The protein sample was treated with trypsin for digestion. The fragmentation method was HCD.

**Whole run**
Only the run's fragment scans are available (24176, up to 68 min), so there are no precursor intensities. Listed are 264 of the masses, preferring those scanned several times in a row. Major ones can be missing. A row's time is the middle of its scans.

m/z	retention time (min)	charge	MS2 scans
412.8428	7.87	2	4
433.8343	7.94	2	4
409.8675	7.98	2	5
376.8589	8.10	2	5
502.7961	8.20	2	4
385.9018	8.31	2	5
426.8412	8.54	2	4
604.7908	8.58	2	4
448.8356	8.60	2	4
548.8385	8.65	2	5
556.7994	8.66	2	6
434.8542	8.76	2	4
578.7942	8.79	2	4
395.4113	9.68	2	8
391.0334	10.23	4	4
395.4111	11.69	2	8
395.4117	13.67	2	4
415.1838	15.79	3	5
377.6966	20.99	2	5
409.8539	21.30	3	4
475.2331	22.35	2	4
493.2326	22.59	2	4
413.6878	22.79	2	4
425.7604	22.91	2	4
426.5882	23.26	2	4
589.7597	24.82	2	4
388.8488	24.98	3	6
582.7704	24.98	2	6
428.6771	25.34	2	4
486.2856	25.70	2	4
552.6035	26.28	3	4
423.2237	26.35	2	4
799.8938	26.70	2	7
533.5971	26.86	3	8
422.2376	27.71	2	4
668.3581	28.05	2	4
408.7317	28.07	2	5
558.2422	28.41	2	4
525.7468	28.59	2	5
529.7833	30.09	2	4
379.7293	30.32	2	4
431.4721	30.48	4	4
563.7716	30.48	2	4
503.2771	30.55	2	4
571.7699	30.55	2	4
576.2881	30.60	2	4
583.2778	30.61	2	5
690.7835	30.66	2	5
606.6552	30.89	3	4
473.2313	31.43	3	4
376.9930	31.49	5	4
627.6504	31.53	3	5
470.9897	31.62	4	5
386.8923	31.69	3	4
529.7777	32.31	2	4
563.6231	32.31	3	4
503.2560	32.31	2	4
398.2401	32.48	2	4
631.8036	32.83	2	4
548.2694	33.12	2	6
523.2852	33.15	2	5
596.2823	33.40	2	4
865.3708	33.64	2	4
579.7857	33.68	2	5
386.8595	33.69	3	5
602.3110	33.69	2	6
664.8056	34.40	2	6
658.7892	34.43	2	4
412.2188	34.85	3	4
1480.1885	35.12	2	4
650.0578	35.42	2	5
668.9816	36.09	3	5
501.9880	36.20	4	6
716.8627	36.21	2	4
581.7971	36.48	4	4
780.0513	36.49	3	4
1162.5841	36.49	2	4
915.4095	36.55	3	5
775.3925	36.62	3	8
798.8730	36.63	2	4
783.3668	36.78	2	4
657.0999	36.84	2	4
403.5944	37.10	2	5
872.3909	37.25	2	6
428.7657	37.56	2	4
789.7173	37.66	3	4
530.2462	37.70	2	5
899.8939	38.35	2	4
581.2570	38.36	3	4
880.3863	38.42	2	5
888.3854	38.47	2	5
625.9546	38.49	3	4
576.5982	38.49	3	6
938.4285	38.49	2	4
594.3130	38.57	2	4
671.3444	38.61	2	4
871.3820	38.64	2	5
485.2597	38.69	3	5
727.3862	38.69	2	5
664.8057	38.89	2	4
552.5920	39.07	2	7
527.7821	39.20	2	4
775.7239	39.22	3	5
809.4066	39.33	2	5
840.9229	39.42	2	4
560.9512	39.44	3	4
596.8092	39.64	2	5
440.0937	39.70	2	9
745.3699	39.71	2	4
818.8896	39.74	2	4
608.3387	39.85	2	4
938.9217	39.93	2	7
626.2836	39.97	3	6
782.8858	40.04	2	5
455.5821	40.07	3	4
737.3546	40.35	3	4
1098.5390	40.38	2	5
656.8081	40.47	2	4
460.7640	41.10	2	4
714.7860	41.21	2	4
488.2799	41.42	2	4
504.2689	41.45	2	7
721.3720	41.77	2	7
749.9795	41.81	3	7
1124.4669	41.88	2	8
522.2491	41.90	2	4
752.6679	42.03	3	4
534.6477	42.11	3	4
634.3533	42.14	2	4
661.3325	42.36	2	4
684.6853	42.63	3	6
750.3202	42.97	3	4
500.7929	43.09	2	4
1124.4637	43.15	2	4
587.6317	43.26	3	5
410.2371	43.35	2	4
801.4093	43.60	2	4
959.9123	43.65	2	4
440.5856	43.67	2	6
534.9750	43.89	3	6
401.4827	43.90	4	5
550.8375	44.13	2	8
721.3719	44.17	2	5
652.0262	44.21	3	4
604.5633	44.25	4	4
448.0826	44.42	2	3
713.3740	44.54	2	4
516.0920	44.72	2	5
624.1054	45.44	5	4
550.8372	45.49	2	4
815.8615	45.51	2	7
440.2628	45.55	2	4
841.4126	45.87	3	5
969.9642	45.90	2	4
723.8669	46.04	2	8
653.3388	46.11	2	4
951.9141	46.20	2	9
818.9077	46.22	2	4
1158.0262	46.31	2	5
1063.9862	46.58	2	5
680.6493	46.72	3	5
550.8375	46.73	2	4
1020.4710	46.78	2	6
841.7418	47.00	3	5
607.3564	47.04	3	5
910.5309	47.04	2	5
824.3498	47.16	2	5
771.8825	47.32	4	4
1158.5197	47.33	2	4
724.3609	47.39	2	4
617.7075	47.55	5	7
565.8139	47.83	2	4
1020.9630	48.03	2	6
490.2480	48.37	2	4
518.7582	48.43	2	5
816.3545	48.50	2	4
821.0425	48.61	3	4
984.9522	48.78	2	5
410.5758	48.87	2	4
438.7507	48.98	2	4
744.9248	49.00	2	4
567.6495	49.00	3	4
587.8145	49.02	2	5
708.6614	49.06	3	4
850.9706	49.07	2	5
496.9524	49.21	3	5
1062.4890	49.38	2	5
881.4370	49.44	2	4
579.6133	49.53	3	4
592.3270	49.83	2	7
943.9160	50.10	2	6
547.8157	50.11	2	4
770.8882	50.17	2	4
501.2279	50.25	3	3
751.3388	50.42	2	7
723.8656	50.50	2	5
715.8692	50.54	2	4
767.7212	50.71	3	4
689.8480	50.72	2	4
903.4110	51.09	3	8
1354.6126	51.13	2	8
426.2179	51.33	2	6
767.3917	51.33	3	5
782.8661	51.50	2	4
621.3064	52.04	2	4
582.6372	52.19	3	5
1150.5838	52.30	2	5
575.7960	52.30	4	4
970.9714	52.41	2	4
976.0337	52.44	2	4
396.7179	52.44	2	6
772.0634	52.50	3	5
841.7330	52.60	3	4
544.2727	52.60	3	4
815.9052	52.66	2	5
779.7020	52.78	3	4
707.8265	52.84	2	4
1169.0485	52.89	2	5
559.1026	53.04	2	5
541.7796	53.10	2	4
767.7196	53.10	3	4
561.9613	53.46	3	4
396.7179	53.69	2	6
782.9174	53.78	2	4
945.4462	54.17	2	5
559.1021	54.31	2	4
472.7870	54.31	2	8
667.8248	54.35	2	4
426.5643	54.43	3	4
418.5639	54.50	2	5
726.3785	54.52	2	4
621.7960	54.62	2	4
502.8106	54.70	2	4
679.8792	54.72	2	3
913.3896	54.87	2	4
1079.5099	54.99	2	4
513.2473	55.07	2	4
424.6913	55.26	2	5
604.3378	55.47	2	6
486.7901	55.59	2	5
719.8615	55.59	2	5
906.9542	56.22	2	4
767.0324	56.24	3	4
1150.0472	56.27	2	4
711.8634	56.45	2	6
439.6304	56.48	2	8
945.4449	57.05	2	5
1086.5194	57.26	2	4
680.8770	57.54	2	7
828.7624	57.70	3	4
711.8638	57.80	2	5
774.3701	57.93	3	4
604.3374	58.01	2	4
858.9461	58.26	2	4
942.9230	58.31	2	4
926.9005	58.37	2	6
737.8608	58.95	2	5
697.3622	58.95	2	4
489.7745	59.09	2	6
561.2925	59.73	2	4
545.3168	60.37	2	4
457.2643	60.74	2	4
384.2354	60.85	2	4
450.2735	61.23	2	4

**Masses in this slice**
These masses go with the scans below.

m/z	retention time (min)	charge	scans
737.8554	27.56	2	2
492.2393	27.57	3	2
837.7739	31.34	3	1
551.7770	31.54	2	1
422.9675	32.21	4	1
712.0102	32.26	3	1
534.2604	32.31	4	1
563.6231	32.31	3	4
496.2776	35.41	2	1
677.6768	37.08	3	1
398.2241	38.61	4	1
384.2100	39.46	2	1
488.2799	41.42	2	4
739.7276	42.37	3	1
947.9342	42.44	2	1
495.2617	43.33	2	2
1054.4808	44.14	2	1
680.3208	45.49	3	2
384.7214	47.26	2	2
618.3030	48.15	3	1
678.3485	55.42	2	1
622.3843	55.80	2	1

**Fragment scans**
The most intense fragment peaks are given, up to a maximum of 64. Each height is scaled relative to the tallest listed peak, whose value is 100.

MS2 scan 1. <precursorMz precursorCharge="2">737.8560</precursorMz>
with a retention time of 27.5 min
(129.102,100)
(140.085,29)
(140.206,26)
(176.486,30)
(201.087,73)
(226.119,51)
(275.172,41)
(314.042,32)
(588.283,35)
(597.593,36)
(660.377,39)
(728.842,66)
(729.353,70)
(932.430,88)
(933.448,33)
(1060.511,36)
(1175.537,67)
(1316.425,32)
What each peak is: 275.172 y3 | 932.430 y9 | 1060.511 y10 | 1175.537 y11 | 588.283 y11 2+ | 201.087 b2 | 129.102 y1-H2O | 728.842 p-H2O 2+ | 729.353 p-NH3 2+
Proposed sequence: EAVDKGNLDEEGAK
Conf.: highly likely, 90%
Also possible: n/a

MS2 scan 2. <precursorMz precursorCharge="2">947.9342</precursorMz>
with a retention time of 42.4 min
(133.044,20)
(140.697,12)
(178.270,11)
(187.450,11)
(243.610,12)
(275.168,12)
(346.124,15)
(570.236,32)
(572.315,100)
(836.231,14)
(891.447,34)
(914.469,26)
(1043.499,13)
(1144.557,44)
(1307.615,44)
What each peak is: 572.315 y5 | 914.469 y8 | 1043.499 y9 | 1144.557 y10 | 1307.615 y11 | 570.236 b5-H2O | 133.044 immonium C(cam)
Proposed sequence: EIC(+57.02)NAYTELNDPATQR
Conf.: highly likely, 90%
Also possible: n/a

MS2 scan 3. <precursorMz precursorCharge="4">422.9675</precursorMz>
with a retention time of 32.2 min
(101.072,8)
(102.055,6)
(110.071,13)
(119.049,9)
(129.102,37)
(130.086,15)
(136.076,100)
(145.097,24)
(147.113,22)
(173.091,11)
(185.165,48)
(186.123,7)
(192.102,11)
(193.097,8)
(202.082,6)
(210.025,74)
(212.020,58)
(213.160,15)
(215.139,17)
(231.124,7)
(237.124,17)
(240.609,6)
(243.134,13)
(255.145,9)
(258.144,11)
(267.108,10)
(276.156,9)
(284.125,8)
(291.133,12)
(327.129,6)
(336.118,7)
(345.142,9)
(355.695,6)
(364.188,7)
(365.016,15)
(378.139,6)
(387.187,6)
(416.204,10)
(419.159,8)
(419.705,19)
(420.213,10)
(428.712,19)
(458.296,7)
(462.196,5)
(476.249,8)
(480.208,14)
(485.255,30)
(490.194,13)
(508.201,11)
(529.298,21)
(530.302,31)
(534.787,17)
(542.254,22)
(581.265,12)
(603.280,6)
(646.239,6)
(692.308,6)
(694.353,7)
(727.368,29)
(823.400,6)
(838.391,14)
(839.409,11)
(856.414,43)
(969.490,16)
What each peak is: 147.113 y1 | 276.156 y2 | 542.254 y4 | 727.368 y6 | 364.188 y6 2+ | 243.134 y6 3+ | 856.414 y7 | 428.712 y7 2+ | 969.490 y8 | 485.255 y8 2+ | 534.787 y9 2+ | 173.091 b2 | 345.142 b4 | 508.201 b5 | 129.102 y1-H2O | 130.086 y1-NH3 | 258.144 y2-H2O | 387.187 y3-H2O | 838.391 y7-H2O | 419.705 y7-H2O 2+ | 476.249 y8-H2O 2+ | 327.129 b4-H2O | 490.194 b5-H2O | 603.280 b6-H2O | 145.097 a2 | 480.208 a5 | 185.165 internal IV-CO | 186.123 internal GK | 213.160 internal IV | 267.108 internal HE | 336.118 internal DGY | 102.055 immonium E | 110.071 immonium H | 136.076 immonium Y
Proposed sequence: TADGYIVIEGKHEEK
Conf.: almost certain, 98%
Also possible: n/a

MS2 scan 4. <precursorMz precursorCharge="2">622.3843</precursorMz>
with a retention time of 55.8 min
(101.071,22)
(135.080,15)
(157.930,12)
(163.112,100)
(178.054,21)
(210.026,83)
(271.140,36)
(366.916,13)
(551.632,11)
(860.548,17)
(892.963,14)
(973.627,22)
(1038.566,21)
What each peak is: 860.548 y8 | 973.627 y9 | 271.140 b3 | 101.071 immonium Q
Proposed sequence: AAQLLVSLITSK
Conf.: about even, 60%
Also possible: n/a

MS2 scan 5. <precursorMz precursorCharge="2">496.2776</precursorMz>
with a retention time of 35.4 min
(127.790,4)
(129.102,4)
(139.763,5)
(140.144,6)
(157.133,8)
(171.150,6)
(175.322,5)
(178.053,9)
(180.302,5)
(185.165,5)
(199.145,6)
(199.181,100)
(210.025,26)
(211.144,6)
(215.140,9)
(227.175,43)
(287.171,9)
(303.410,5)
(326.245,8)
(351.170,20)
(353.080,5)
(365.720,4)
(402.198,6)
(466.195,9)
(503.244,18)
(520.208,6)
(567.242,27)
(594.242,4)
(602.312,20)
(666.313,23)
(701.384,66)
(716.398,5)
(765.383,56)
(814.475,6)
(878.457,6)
What each peak is: 351.170 y3 | 466.195 y4 | 567.242 y5 | 666.313 y6 | 765.383 y7 | 878.457 y8 | 227.175 b2 | 326.245 b3 | 129.102 y1-H2O | 287.171 y3-CH4SO | 402.198 y4-CH4SO | 503.244 y5-CH4SO | 602.312 y6-CH4SO | 701.384 y7-CH4SO | 199.181 a2 | 171.150 internal VV-CO | 199.145 internal VV
Proposed sequence: IIVVTDGM(+15.99)K
Conf.: almost certain, 99%
Also possible: n/a

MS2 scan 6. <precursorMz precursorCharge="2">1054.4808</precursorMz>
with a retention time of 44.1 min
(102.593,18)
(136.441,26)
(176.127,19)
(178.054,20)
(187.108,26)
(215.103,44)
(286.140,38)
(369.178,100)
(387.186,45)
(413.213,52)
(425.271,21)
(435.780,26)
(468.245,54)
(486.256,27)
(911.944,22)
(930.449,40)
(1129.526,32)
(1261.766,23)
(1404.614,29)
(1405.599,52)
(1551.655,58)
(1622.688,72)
What each peak is: 413.213 y3 | 930.449 y8 | 1129.526 y10 | 1404.614 y12 | 1551.655 y13 | 1622.688 y14 | 215.103 b2 | 286.140 b3 | 387.186 b4 | 486.256 b5 | 369.178 b4-H2O | 468.245 b5-H2O | 187.108 a2
Proposed sequence: DVATVAFC(+57.02)DAQSTSEIHEK
Conf.: almost certain, 99%
Also possible: n/a

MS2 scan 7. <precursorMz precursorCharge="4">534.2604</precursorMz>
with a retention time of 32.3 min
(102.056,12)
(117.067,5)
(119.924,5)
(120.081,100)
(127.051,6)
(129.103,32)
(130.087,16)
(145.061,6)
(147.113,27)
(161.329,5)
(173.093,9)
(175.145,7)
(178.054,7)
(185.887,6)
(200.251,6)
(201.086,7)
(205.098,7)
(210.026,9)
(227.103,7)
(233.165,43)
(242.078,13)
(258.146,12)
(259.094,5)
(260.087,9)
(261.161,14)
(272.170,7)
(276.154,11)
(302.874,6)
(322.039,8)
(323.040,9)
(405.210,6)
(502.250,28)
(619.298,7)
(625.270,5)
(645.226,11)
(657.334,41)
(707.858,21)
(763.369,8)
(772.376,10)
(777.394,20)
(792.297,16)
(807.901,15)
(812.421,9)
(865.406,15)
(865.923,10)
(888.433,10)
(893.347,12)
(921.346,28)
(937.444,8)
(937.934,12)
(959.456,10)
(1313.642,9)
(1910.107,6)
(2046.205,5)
What each peak is: 147.113 y1 | 276.154 y2 | 502.250 y4 | 888.433 y7 | 959.456 y8 | 1313.642 y11 | 657.334 y11 2+ | 707.858 y12 2+ | 772.376 y13 2+ | 807.901 y14 2+ | 937.444 y17 2+ | 261.161 b2 | 405.210 b4 | 865.406 b16 2+ | 129.103 y1-H2O | 130.087 y1-NH3 | 258.146 y2-H2O | 763.369 y13-H2O 2+ | 233.165 a2 | 117.067 internal GS-CO | 127.051 internal GS-H2O | 145.061 internal GS | 173.093 internal AE-CO | 201.086 internal AE | 205.098 internal FG | 227.103 internal PE | 242.078 internal GSD-H2O | 259.094 internal EE | 260.087 internal GSD | 102.056 immonium E | 120.081 immonium F
Proposed sequence: LFGSDAETPEKAEEKPEEK
Conf.: almost certain, 99%
Also possible: n/a

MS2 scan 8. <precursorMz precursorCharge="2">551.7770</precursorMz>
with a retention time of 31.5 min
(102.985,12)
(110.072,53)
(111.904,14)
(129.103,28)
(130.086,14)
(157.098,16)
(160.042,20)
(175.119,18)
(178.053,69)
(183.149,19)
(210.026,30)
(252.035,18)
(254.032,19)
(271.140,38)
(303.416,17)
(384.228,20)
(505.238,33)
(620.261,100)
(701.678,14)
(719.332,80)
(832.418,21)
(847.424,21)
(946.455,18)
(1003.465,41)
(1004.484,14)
What each peak is: 175.119 y1 | 505.238 y4 | 620.261 y5 | 719.332 y6 | 832.418 y7 | 946.455 y8 | 157.098 b2 | 271.140 b3 | 384.228 b4 | 129.103 a2
Proposed sequence: VGNLVDSNER
Conf.: almost certain, 99%
Also possible: n/a

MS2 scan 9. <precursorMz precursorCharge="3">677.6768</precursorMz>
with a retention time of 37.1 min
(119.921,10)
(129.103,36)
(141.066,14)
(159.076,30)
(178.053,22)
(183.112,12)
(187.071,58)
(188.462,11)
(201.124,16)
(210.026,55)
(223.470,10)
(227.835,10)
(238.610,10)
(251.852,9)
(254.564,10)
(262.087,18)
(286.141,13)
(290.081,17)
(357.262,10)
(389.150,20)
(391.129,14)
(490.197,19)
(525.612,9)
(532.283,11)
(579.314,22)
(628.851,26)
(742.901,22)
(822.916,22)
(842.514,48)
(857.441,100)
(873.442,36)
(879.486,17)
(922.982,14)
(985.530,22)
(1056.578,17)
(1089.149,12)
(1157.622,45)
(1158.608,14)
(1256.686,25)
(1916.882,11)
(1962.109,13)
What each peak is: 532.283 y4 | 857.441 y7 | 985.530 y8 | 1056.578 y9 | 1157.622 y10 | 579.314 y10 2+ | 1256.686 y11 | 628.851 y11 2+ | 742.901 y13 2+ | 822.916 y14 2+ | 873.442 y15 2+ | 922.982 y16 2+ | 187.071 b2 | 286.141 b3 | 159.076 a2 | 183.112 internal VT-H2O | 201.124 internal VT | 262.087 internal TC(+57.02) | 290.081 internal C(+57.02)E | 389.150 internal C(+57.02)EV | 391.129 internal TC(+57.02)E | 490.197 internal EVTC(+57.02)
Proposed sequence: GEVTC(+57.02)EVVTAKPLDQTQR
Conf.: almost certain, 99%
Also possible: n/a

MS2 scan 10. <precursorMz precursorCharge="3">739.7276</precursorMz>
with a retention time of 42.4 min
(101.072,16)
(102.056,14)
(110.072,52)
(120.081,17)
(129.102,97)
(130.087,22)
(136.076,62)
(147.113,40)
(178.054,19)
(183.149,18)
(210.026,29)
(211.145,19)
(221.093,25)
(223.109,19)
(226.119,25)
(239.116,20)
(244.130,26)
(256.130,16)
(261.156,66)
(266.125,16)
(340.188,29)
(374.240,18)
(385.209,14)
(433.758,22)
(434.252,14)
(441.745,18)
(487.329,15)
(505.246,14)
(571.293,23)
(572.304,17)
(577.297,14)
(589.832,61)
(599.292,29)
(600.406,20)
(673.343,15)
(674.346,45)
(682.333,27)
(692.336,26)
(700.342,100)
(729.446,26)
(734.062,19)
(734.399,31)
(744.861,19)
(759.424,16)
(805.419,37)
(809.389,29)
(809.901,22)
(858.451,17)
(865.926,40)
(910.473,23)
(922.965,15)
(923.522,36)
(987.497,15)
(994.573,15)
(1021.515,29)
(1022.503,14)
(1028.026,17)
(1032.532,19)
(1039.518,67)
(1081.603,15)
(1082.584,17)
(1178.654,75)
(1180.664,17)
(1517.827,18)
What each peak is: 147.113 y1 | 261.156 y2 | 374.240 y3 | 487.329 y4 | 600.406 y5 | 729.446 y6 | 433.758 y7 2+ | 923.522 y8 | 994.573 y9 | 1081.603 y10 | 1178.654 y11 | 589.832 y11 2+ | 1517.827 y14 | 759.424 y14 2+ | 221.093 b2 | 599.292 b5 | 700.342 b6 | 910.473 b8 | 1039.518 b9 | 744.861 b14 2+ | 809.389 b15 2+ | 865.926 b16 2+ | 129.102 y1-H2O | 130.087 y1-NH3 | 244.130 y2-NH3 | 682.333 b6-H2O | 1021.515 b9-H2O | 1022.503 b9-NH3 | 734.062 p-NH3 3+ | 183.149 internal PL-CO | 211.145 internal PL | 239.116 internal HT | 256.130 internal PSA | 266.125 internal QH | 340.188 internal PLE | 101.072 immonium Q | 102.056 immonium E | 110.072 immonium H | 136.076 immonium Y | 734.399 p-NH3 3+ iso1
Proposed sequence: YGLQHTPLEPSAGHELLLNK
Conf.: almost certain, 99%
Also possible: n/a

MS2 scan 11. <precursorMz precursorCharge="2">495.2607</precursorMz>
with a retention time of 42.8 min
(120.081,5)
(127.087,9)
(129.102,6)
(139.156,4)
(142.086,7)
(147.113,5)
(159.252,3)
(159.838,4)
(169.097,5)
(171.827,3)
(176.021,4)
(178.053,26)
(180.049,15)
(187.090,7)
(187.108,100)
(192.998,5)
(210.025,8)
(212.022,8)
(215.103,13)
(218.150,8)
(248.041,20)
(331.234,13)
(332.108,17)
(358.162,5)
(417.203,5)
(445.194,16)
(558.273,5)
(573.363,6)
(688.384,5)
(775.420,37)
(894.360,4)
What each peak is: 147.113 y1 | 218.150 y2 | 331.234 y3 | 573.363 y5 | 688.384 y6 | 775.420 y7 | 215.103 b2 | 129.102 y1-H2O | 187.108 a2 | 332.108 internal SDE | 358.162 internal DEI | 445.194 internal SDEI
Proposed sequence: DVSDEILAK
Conf.: highly likely, 95%
Also possible: n/a

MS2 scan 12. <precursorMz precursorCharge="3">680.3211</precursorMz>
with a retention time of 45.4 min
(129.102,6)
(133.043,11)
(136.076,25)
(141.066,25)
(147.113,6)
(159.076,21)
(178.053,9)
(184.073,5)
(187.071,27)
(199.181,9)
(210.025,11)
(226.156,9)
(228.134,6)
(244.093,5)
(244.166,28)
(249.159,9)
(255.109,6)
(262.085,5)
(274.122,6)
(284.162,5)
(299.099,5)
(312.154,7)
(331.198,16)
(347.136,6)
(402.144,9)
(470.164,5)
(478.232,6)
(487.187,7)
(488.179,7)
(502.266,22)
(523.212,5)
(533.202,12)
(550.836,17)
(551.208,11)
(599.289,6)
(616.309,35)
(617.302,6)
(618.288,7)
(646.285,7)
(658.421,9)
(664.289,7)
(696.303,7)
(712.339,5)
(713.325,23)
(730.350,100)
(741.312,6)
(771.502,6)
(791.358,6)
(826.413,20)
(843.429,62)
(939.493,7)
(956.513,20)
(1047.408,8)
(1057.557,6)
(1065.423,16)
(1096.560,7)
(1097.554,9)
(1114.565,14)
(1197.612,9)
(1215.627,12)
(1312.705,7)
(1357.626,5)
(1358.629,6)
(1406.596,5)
What each peak is: 147.113 y1 | 244.166 y2 | 331.198 y3 | 502.266 y5 | 616.309 y6 | 730.350 y7 | 843.429 y8 | 956.513 y9 | 1057.557 y10 | 1114.565 y11 | 1215.627 y12 | 826.413 y15 2+ | 187.071 b2 | 244.093 b3 | 551.208 b6 | 664.289 b7 | 129.102 y1-H2O | 226.156 y2-H2O | 599.289 y6-NH3 | 712.339 y7-H2O | 713.325 y7-NH3 | 939.493 y9-NH3 | 1096.560 y11-H2O | 1097.554 y11-NH3 | 1197.612 y12-H2O | 1357.626 y13-H2O | 1358.629 y13-NH3 | 533.202 b6-H2O | 646.285 b7-H2O | 1065.423 b11-H2O | 159.076 a2 | 523.212 a6 | 228.134 internal LN | 262.085 internal C(+57.02)T | 274.122 internal IC(+57.02) | 133.043 immonium C(cam) | 136.076 immonium Y
Proposed sequence: ADGGSYIC(+57.02)TGTLLNNGNSPK
Conf.: almost certain, 99%
Also possible: n/a

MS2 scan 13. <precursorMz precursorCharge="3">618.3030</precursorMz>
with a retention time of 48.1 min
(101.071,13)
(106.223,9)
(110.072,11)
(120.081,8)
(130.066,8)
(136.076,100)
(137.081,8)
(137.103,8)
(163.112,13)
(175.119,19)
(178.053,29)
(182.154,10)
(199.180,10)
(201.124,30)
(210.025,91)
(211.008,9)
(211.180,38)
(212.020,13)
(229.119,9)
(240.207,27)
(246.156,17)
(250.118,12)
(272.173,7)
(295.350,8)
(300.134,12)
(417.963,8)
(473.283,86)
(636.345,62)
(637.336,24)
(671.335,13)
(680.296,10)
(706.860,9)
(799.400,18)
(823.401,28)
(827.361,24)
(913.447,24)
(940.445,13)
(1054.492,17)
What each peak is: 175.119 y1 | 473.283 y4 | 636.345 y5 | 799.400 y6 | 913.447 y7 | 229.119 b2 | 680.296 b6 | 827.361 b7 | 940.445 b8 | 1054.492 b9 | 201.124 a2 | 101.071 immonium Q | 110.072 immonium H | 120.081 immonium F | 136.076 immonium Y | 137.081 immonium Y iso1
Proposed sequence: DLQEHGFINYYGLQR
Conf.: almost certain, 99%
Also possible: n/a

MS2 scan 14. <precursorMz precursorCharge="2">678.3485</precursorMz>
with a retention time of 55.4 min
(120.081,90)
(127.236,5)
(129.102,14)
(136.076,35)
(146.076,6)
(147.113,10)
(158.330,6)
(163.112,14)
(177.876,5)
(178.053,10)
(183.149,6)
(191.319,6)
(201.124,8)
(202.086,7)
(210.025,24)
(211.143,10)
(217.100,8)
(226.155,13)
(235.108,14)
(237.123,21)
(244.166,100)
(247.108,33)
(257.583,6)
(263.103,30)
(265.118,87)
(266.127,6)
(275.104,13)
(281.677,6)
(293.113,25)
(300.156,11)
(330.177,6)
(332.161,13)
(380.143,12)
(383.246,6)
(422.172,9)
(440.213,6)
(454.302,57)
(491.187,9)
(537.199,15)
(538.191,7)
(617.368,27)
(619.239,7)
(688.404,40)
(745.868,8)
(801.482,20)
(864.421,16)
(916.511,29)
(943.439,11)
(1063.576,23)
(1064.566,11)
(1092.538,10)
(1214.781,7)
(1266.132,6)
What each peak is: 147.113 y1 | 244.166 y2 | 454.302 y4 | 617.368 y5 | 688.404 y6 | 801.482 y7 | 916.511 y8 | 1063.576 y9 | 293.113 b2 | 129.102 y1-H2O | 226.155 y2-H2O | 275.104 b2-H2O | 422.172 b3-H2O | 537.199 b4-H2O | 265.118 a2 | 183.149 internal PL-CO | 211.143 internal PL | 235.108 internal AY | 263.103 internal FD | 300.156 internal DIA | 332.161 internal AYP | 120.081 immonium F | 136.076 immonium Y
Proposed sequence: EYFDIAYPLPK
Conf.: almost certain, 99%
Also possible: n/a

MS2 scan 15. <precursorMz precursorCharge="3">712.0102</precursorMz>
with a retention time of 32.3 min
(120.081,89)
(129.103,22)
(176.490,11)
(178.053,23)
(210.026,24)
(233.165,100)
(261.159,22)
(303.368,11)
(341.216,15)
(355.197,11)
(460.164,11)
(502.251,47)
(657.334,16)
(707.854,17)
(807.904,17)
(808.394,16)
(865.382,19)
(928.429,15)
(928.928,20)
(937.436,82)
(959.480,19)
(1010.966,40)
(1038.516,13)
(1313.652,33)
The same neutral mass as scan 7, at another charge and at about the same time. Shared peaks include scan 7's b2, y4, y11, y11 2+, y12 2+, y14 2+ and y17 2+.
What each peak is: 502.251 y4 | 959.480 y8 | 1313.652 y11 | 657.334 y11 2+ | 707.854 y12 2+ | 807.904 y14 2+ | 937.436 y17 2+ | 1010.966 y18 2+ | 261.159 b2 | 129.103 y1-H2O | 928.429 y17-H2O 2+ | 928.928 y17-NH3 2+ | 808.394 b15-NH3 2+ | 233.165 a2 | 355.197 internal PEK | 120.081 immonium F
Proposed sequence: LFGSDAETPEKAEEKPEEK
Conf.: highly likely, 90%
Also possible: n/a

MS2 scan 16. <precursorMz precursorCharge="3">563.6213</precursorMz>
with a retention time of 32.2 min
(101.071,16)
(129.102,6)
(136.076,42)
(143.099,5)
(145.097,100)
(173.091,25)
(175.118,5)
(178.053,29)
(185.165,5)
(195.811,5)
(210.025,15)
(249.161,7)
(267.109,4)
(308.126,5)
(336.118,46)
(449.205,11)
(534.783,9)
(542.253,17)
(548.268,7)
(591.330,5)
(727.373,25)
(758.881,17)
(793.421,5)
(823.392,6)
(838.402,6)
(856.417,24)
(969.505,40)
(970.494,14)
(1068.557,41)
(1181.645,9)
The same neutral mass as scan 3, in a different charge state and at about the same time. Recurring here: scan 3's b2, y4, y6, y7, y8 and y9 2+.
What each peak is: 542.253 y4 | 727.373 y6 | 856.417 y7 | 969.505 y8 | 1068.557 y9 | 534.783 y9 2+ | 1181.645 y10 | 591.330 y10 2+ | 758.881 y13 2+ | 173.091 b2 | 129.102 y1-H2O | 838.402 y7-H2O | 145.097 a2 | 267.109 internal HE | 336.118 internal DGY | 136.076 immonium Y
Proposed sequence: TADGYIVIEGKHEEK
Conf.: almost certain, 99%
Also possible: n/a

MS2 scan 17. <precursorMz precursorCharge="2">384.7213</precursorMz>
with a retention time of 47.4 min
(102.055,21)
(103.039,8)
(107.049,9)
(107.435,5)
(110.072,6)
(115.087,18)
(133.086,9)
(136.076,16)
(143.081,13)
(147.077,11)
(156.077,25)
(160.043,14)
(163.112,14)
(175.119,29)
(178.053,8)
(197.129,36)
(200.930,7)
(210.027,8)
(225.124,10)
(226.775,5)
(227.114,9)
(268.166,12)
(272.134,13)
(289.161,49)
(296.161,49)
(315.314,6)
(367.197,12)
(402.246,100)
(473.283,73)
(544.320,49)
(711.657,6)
What each peak is: 175.119 y1 | 289.161 y2 | 402.246 y3 | 473.283 y4 | 544.320 y5 | 225.124 b2 | 296.161 b3 | 367.197 b4 | 272.134 y2-NH3 | 197.129 a2 | 268.166 a3 | 115.087 internal AA-CO | 143.081 internal AA
Proposed sequence: (-17.03)-QLAALNR
Conf.: almost certain, 99%
Also possible: n/a

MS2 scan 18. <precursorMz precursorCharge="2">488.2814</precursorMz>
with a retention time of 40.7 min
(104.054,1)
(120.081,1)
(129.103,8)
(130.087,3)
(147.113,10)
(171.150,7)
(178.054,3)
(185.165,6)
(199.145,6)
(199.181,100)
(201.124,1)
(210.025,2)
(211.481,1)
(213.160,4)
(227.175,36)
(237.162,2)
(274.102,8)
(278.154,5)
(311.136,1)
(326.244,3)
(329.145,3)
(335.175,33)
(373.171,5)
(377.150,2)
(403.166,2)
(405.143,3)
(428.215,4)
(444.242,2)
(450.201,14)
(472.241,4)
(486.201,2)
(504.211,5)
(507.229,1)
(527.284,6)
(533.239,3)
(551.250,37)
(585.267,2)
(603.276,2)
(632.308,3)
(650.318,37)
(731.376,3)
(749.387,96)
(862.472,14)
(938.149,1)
Relative to scan 5, this peptide measures about 15.99 Da lighter. The peaks in common include scan 5's b2 and b3. Moved by the same mass: scan 5's y3 to 335.175, y4 to 450.201, y5 to 551.250, y6 to 650.318, y7 to 749.387.
What each peak is: 147.113 y1 | 278.154 y2 | 335.175 y3 | 450.201 y4 | 551.250 y5 | 650.318 y6 | 749.387 y7 | 862.472 y8 | 227.175 b2 | 326.244 b3 | 129.103 y1-H2O | 130.087 y1-NH3 | 533.239 y5-H2O | 632.308 y6-H2O | 731.376 y7-H2O | 199.181 a2 | 171.150 internal VV-CO | 185.165 internal IV-CO | 199.145 internal VV | 201.124 internal VT | 213.160 internal IV | 274.102 internal TDG | 373.171 internal VTDG | 405.143 internal TDGM | 104.054 immonium M
Proposed sequence: IIVVTDGMK
Conf.: almost certain, 99%
Also possible: n/a

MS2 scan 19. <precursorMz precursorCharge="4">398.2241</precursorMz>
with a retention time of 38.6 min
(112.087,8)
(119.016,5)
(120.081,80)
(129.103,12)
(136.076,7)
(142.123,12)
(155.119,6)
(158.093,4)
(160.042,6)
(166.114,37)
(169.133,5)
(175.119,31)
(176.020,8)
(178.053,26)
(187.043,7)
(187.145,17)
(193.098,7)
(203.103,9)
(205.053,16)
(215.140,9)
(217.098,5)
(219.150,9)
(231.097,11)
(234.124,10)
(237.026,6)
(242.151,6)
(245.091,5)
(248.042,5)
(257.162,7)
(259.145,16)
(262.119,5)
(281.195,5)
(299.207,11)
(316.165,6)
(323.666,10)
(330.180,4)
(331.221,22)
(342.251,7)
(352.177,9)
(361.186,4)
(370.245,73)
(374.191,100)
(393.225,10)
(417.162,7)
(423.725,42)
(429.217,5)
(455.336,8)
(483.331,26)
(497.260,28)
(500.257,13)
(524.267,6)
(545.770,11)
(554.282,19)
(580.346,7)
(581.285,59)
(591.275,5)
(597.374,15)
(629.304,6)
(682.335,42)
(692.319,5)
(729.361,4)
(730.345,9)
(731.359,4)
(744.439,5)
What each peak is: 175.119 y1 | 331.221 y2 | 166.114 y2 2+ | 259.145 y4 2+ | 323.666 y5 2+ | 374.191 y6 2+ | 423.725 y7 2+ | 497.260 y8 2+ | 554.282 y9 2+ | 299.207 b3 | 370.245 b4 | 483.331 b5 | 597.374 b6 | 744.439 b7 | 158.093 y1-NH3 | 429.217 y3-NH3 | 500.257 y4-NH3 | 629.304 y5-NH3 | 729.361 y6-H2O | 730.345 y6-NH3 | 545.770 y9-NH3 2+ | 281.195 b3-H2O | 580.346 b6-NH3 | 342.251 a4 | 455.336 a5 | 203.103 internal TE-CO | 231.097 internal TE | 234.124 internal NF-CO | 242.151 internal GIA | 262.119 internal NF | 361.186 internal NFV | 417.162 internal TEAD | 112.087 immonium R-NH3 | 120.081 immonium F
Proposed sequence: KGIAINFVTEADRR
Conf.: almost certain, 99%
Also possible: n/a

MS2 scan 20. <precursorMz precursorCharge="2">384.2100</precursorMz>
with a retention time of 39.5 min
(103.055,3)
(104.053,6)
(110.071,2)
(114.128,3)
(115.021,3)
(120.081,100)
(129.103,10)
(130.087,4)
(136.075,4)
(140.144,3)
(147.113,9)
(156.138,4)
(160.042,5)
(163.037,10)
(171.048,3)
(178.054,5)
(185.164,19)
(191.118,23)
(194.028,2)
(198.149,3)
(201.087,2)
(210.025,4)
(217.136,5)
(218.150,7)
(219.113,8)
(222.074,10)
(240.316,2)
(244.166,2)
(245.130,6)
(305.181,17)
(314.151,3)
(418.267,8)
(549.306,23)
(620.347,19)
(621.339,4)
What each peak is: 147.113 y1 | 218.150 y2 | 305.181 y3 | 418.267 y4 | 549.306 y5 | 620.347 y6 | 219.113 b2 | 129.103 y1-H2O | 130.087 y1-NH3 | 191.118 a2 | 217.136 internal ML-CO | 245.130 internal ML | 104.053 immonium M | 120.081 immonium F
Proposed sequence: FAMLSAK
Conf.: almost certain, 99%
Also possible: n/a

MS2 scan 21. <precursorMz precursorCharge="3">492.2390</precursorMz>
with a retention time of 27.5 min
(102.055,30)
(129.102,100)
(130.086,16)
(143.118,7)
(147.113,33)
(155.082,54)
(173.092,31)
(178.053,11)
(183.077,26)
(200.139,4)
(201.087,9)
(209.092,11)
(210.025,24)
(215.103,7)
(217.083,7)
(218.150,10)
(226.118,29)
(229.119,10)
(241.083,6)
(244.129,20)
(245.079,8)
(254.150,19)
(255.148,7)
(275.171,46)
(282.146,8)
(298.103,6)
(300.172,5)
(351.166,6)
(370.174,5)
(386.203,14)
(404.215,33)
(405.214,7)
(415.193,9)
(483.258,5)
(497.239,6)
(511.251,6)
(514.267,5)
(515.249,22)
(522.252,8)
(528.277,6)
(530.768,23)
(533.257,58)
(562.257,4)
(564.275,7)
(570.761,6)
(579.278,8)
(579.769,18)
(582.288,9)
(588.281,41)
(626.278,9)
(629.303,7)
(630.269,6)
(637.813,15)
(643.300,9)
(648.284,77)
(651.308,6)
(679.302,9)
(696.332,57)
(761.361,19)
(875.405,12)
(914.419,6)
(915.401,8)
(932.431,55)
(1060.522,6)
The same neutral mass as scan 1, at another charge and at about the same time. The peaks in common include that scan's b2, y3, y9, y10 and y11 2+.
What each peak is: 147.113 y1 | 218.150 y2 | 275.171 y3 | 404.215 y4 | 533.257 y5 | 648.284 y6 | 761.361 y7 | 875.405 y8 | 932.431 y9 | 1060.522 y10 | 530.768 y10 2+ | 588.281 y11 2+ | 637.813 y12 2+ | 201.087 b2 | 129.102 y1-H2O | 130.086 y1-NH3 | 200.139 y2-H2O | 386.203 y4-H2O | 515.249 y5-H2O | 630.269 y6-H2O | 914.419 y9-H2O | 915.401 y9-NH3 | 522.252 y10-NH3 2+ | 579.278 y11-H2O 2+ | 579.769 y11-NH3 2+ | 629.303 y12-NH3 2+ | 183.077 b2-H2O | 282.146 b3-H2O | 582.288 b6-H2O | 696.332 b7-H2O | 405.214 b8-H2O 2+ | 102.055 a1 | 173.092 a2 | 215.103 internal VD | 217.083 internal DE-CO | 229.119 internal LD | 244.129 internal DK | 245.079 internal DE | 415.193 internal DKGN
Proposed sequence: EAVDKGNLDEEGAK
Conf.: almost certain, 99%
Also possible: n/a

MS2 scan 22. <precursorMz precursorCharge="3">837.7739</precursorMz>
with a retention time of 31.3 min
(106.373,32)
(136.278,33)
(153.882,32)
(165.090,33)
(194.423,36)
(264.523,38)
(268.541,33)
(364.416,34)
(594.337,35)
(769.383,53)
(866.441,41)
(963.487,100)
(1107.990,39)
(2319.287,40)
What each peak is: 769.383 y7 | 866.441 y8 | 963.487 y9 | 594.337 b14 2+
Proposed sequence: AQAKPAAAPAAPAAATSTPPPPNNEAK as its M+1 isotope
Conf.: about even, 60%
Also possible: n/a

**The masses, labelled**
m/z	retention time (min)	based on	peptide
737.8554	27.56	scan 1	EAVDKGNLDEEGAK
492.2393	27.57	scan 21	EAVDKGNLDEEGAK
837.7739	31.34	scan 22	AQAKPAAAPAAPAAATSTPPPPNNEAK as its M+1 isotope (uncertain)
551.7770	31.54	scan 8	VGNLVDSNER
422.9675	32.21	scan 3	TADGYIVIEGKHEEK
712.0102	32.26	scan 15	LFGSDAETPEKAEEKPEEK
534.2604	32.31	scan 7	LFGSDAETPEKAEEKPEEK
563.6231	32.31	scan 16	TADGYIVIEGKHEEK
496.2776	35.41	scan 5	IIVVTDGM(+15.99)K
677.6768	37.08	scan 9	GEVTC(+57.02)EVVTAKPLDQTQR
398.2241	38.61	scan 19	KGIAINFVTEADRR
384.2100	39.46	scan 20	FAMLSAK
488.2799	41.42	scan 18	IIVVTDGMK
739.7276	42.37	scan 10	YGLQHTPLEPSAGHELLLNK
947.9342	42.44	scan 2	EIC(+57.02)NAYTELNDPATQR
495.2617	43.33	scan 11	DVSDEILAK
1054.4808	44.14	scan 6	DVATVAFC(+57.02)DAQSTSEIHEK
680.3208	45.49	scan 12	ADGGSYIC(+57.02)TGTLLNNGNSPK
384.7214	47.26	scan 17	(-17.03)-QLAALNR
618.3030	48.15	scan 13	DLQEHGFINYYGLQR
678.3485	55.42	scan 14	EYFDIAYPLPK
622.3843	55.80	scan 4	AAQLLVSLITSK (uncertain)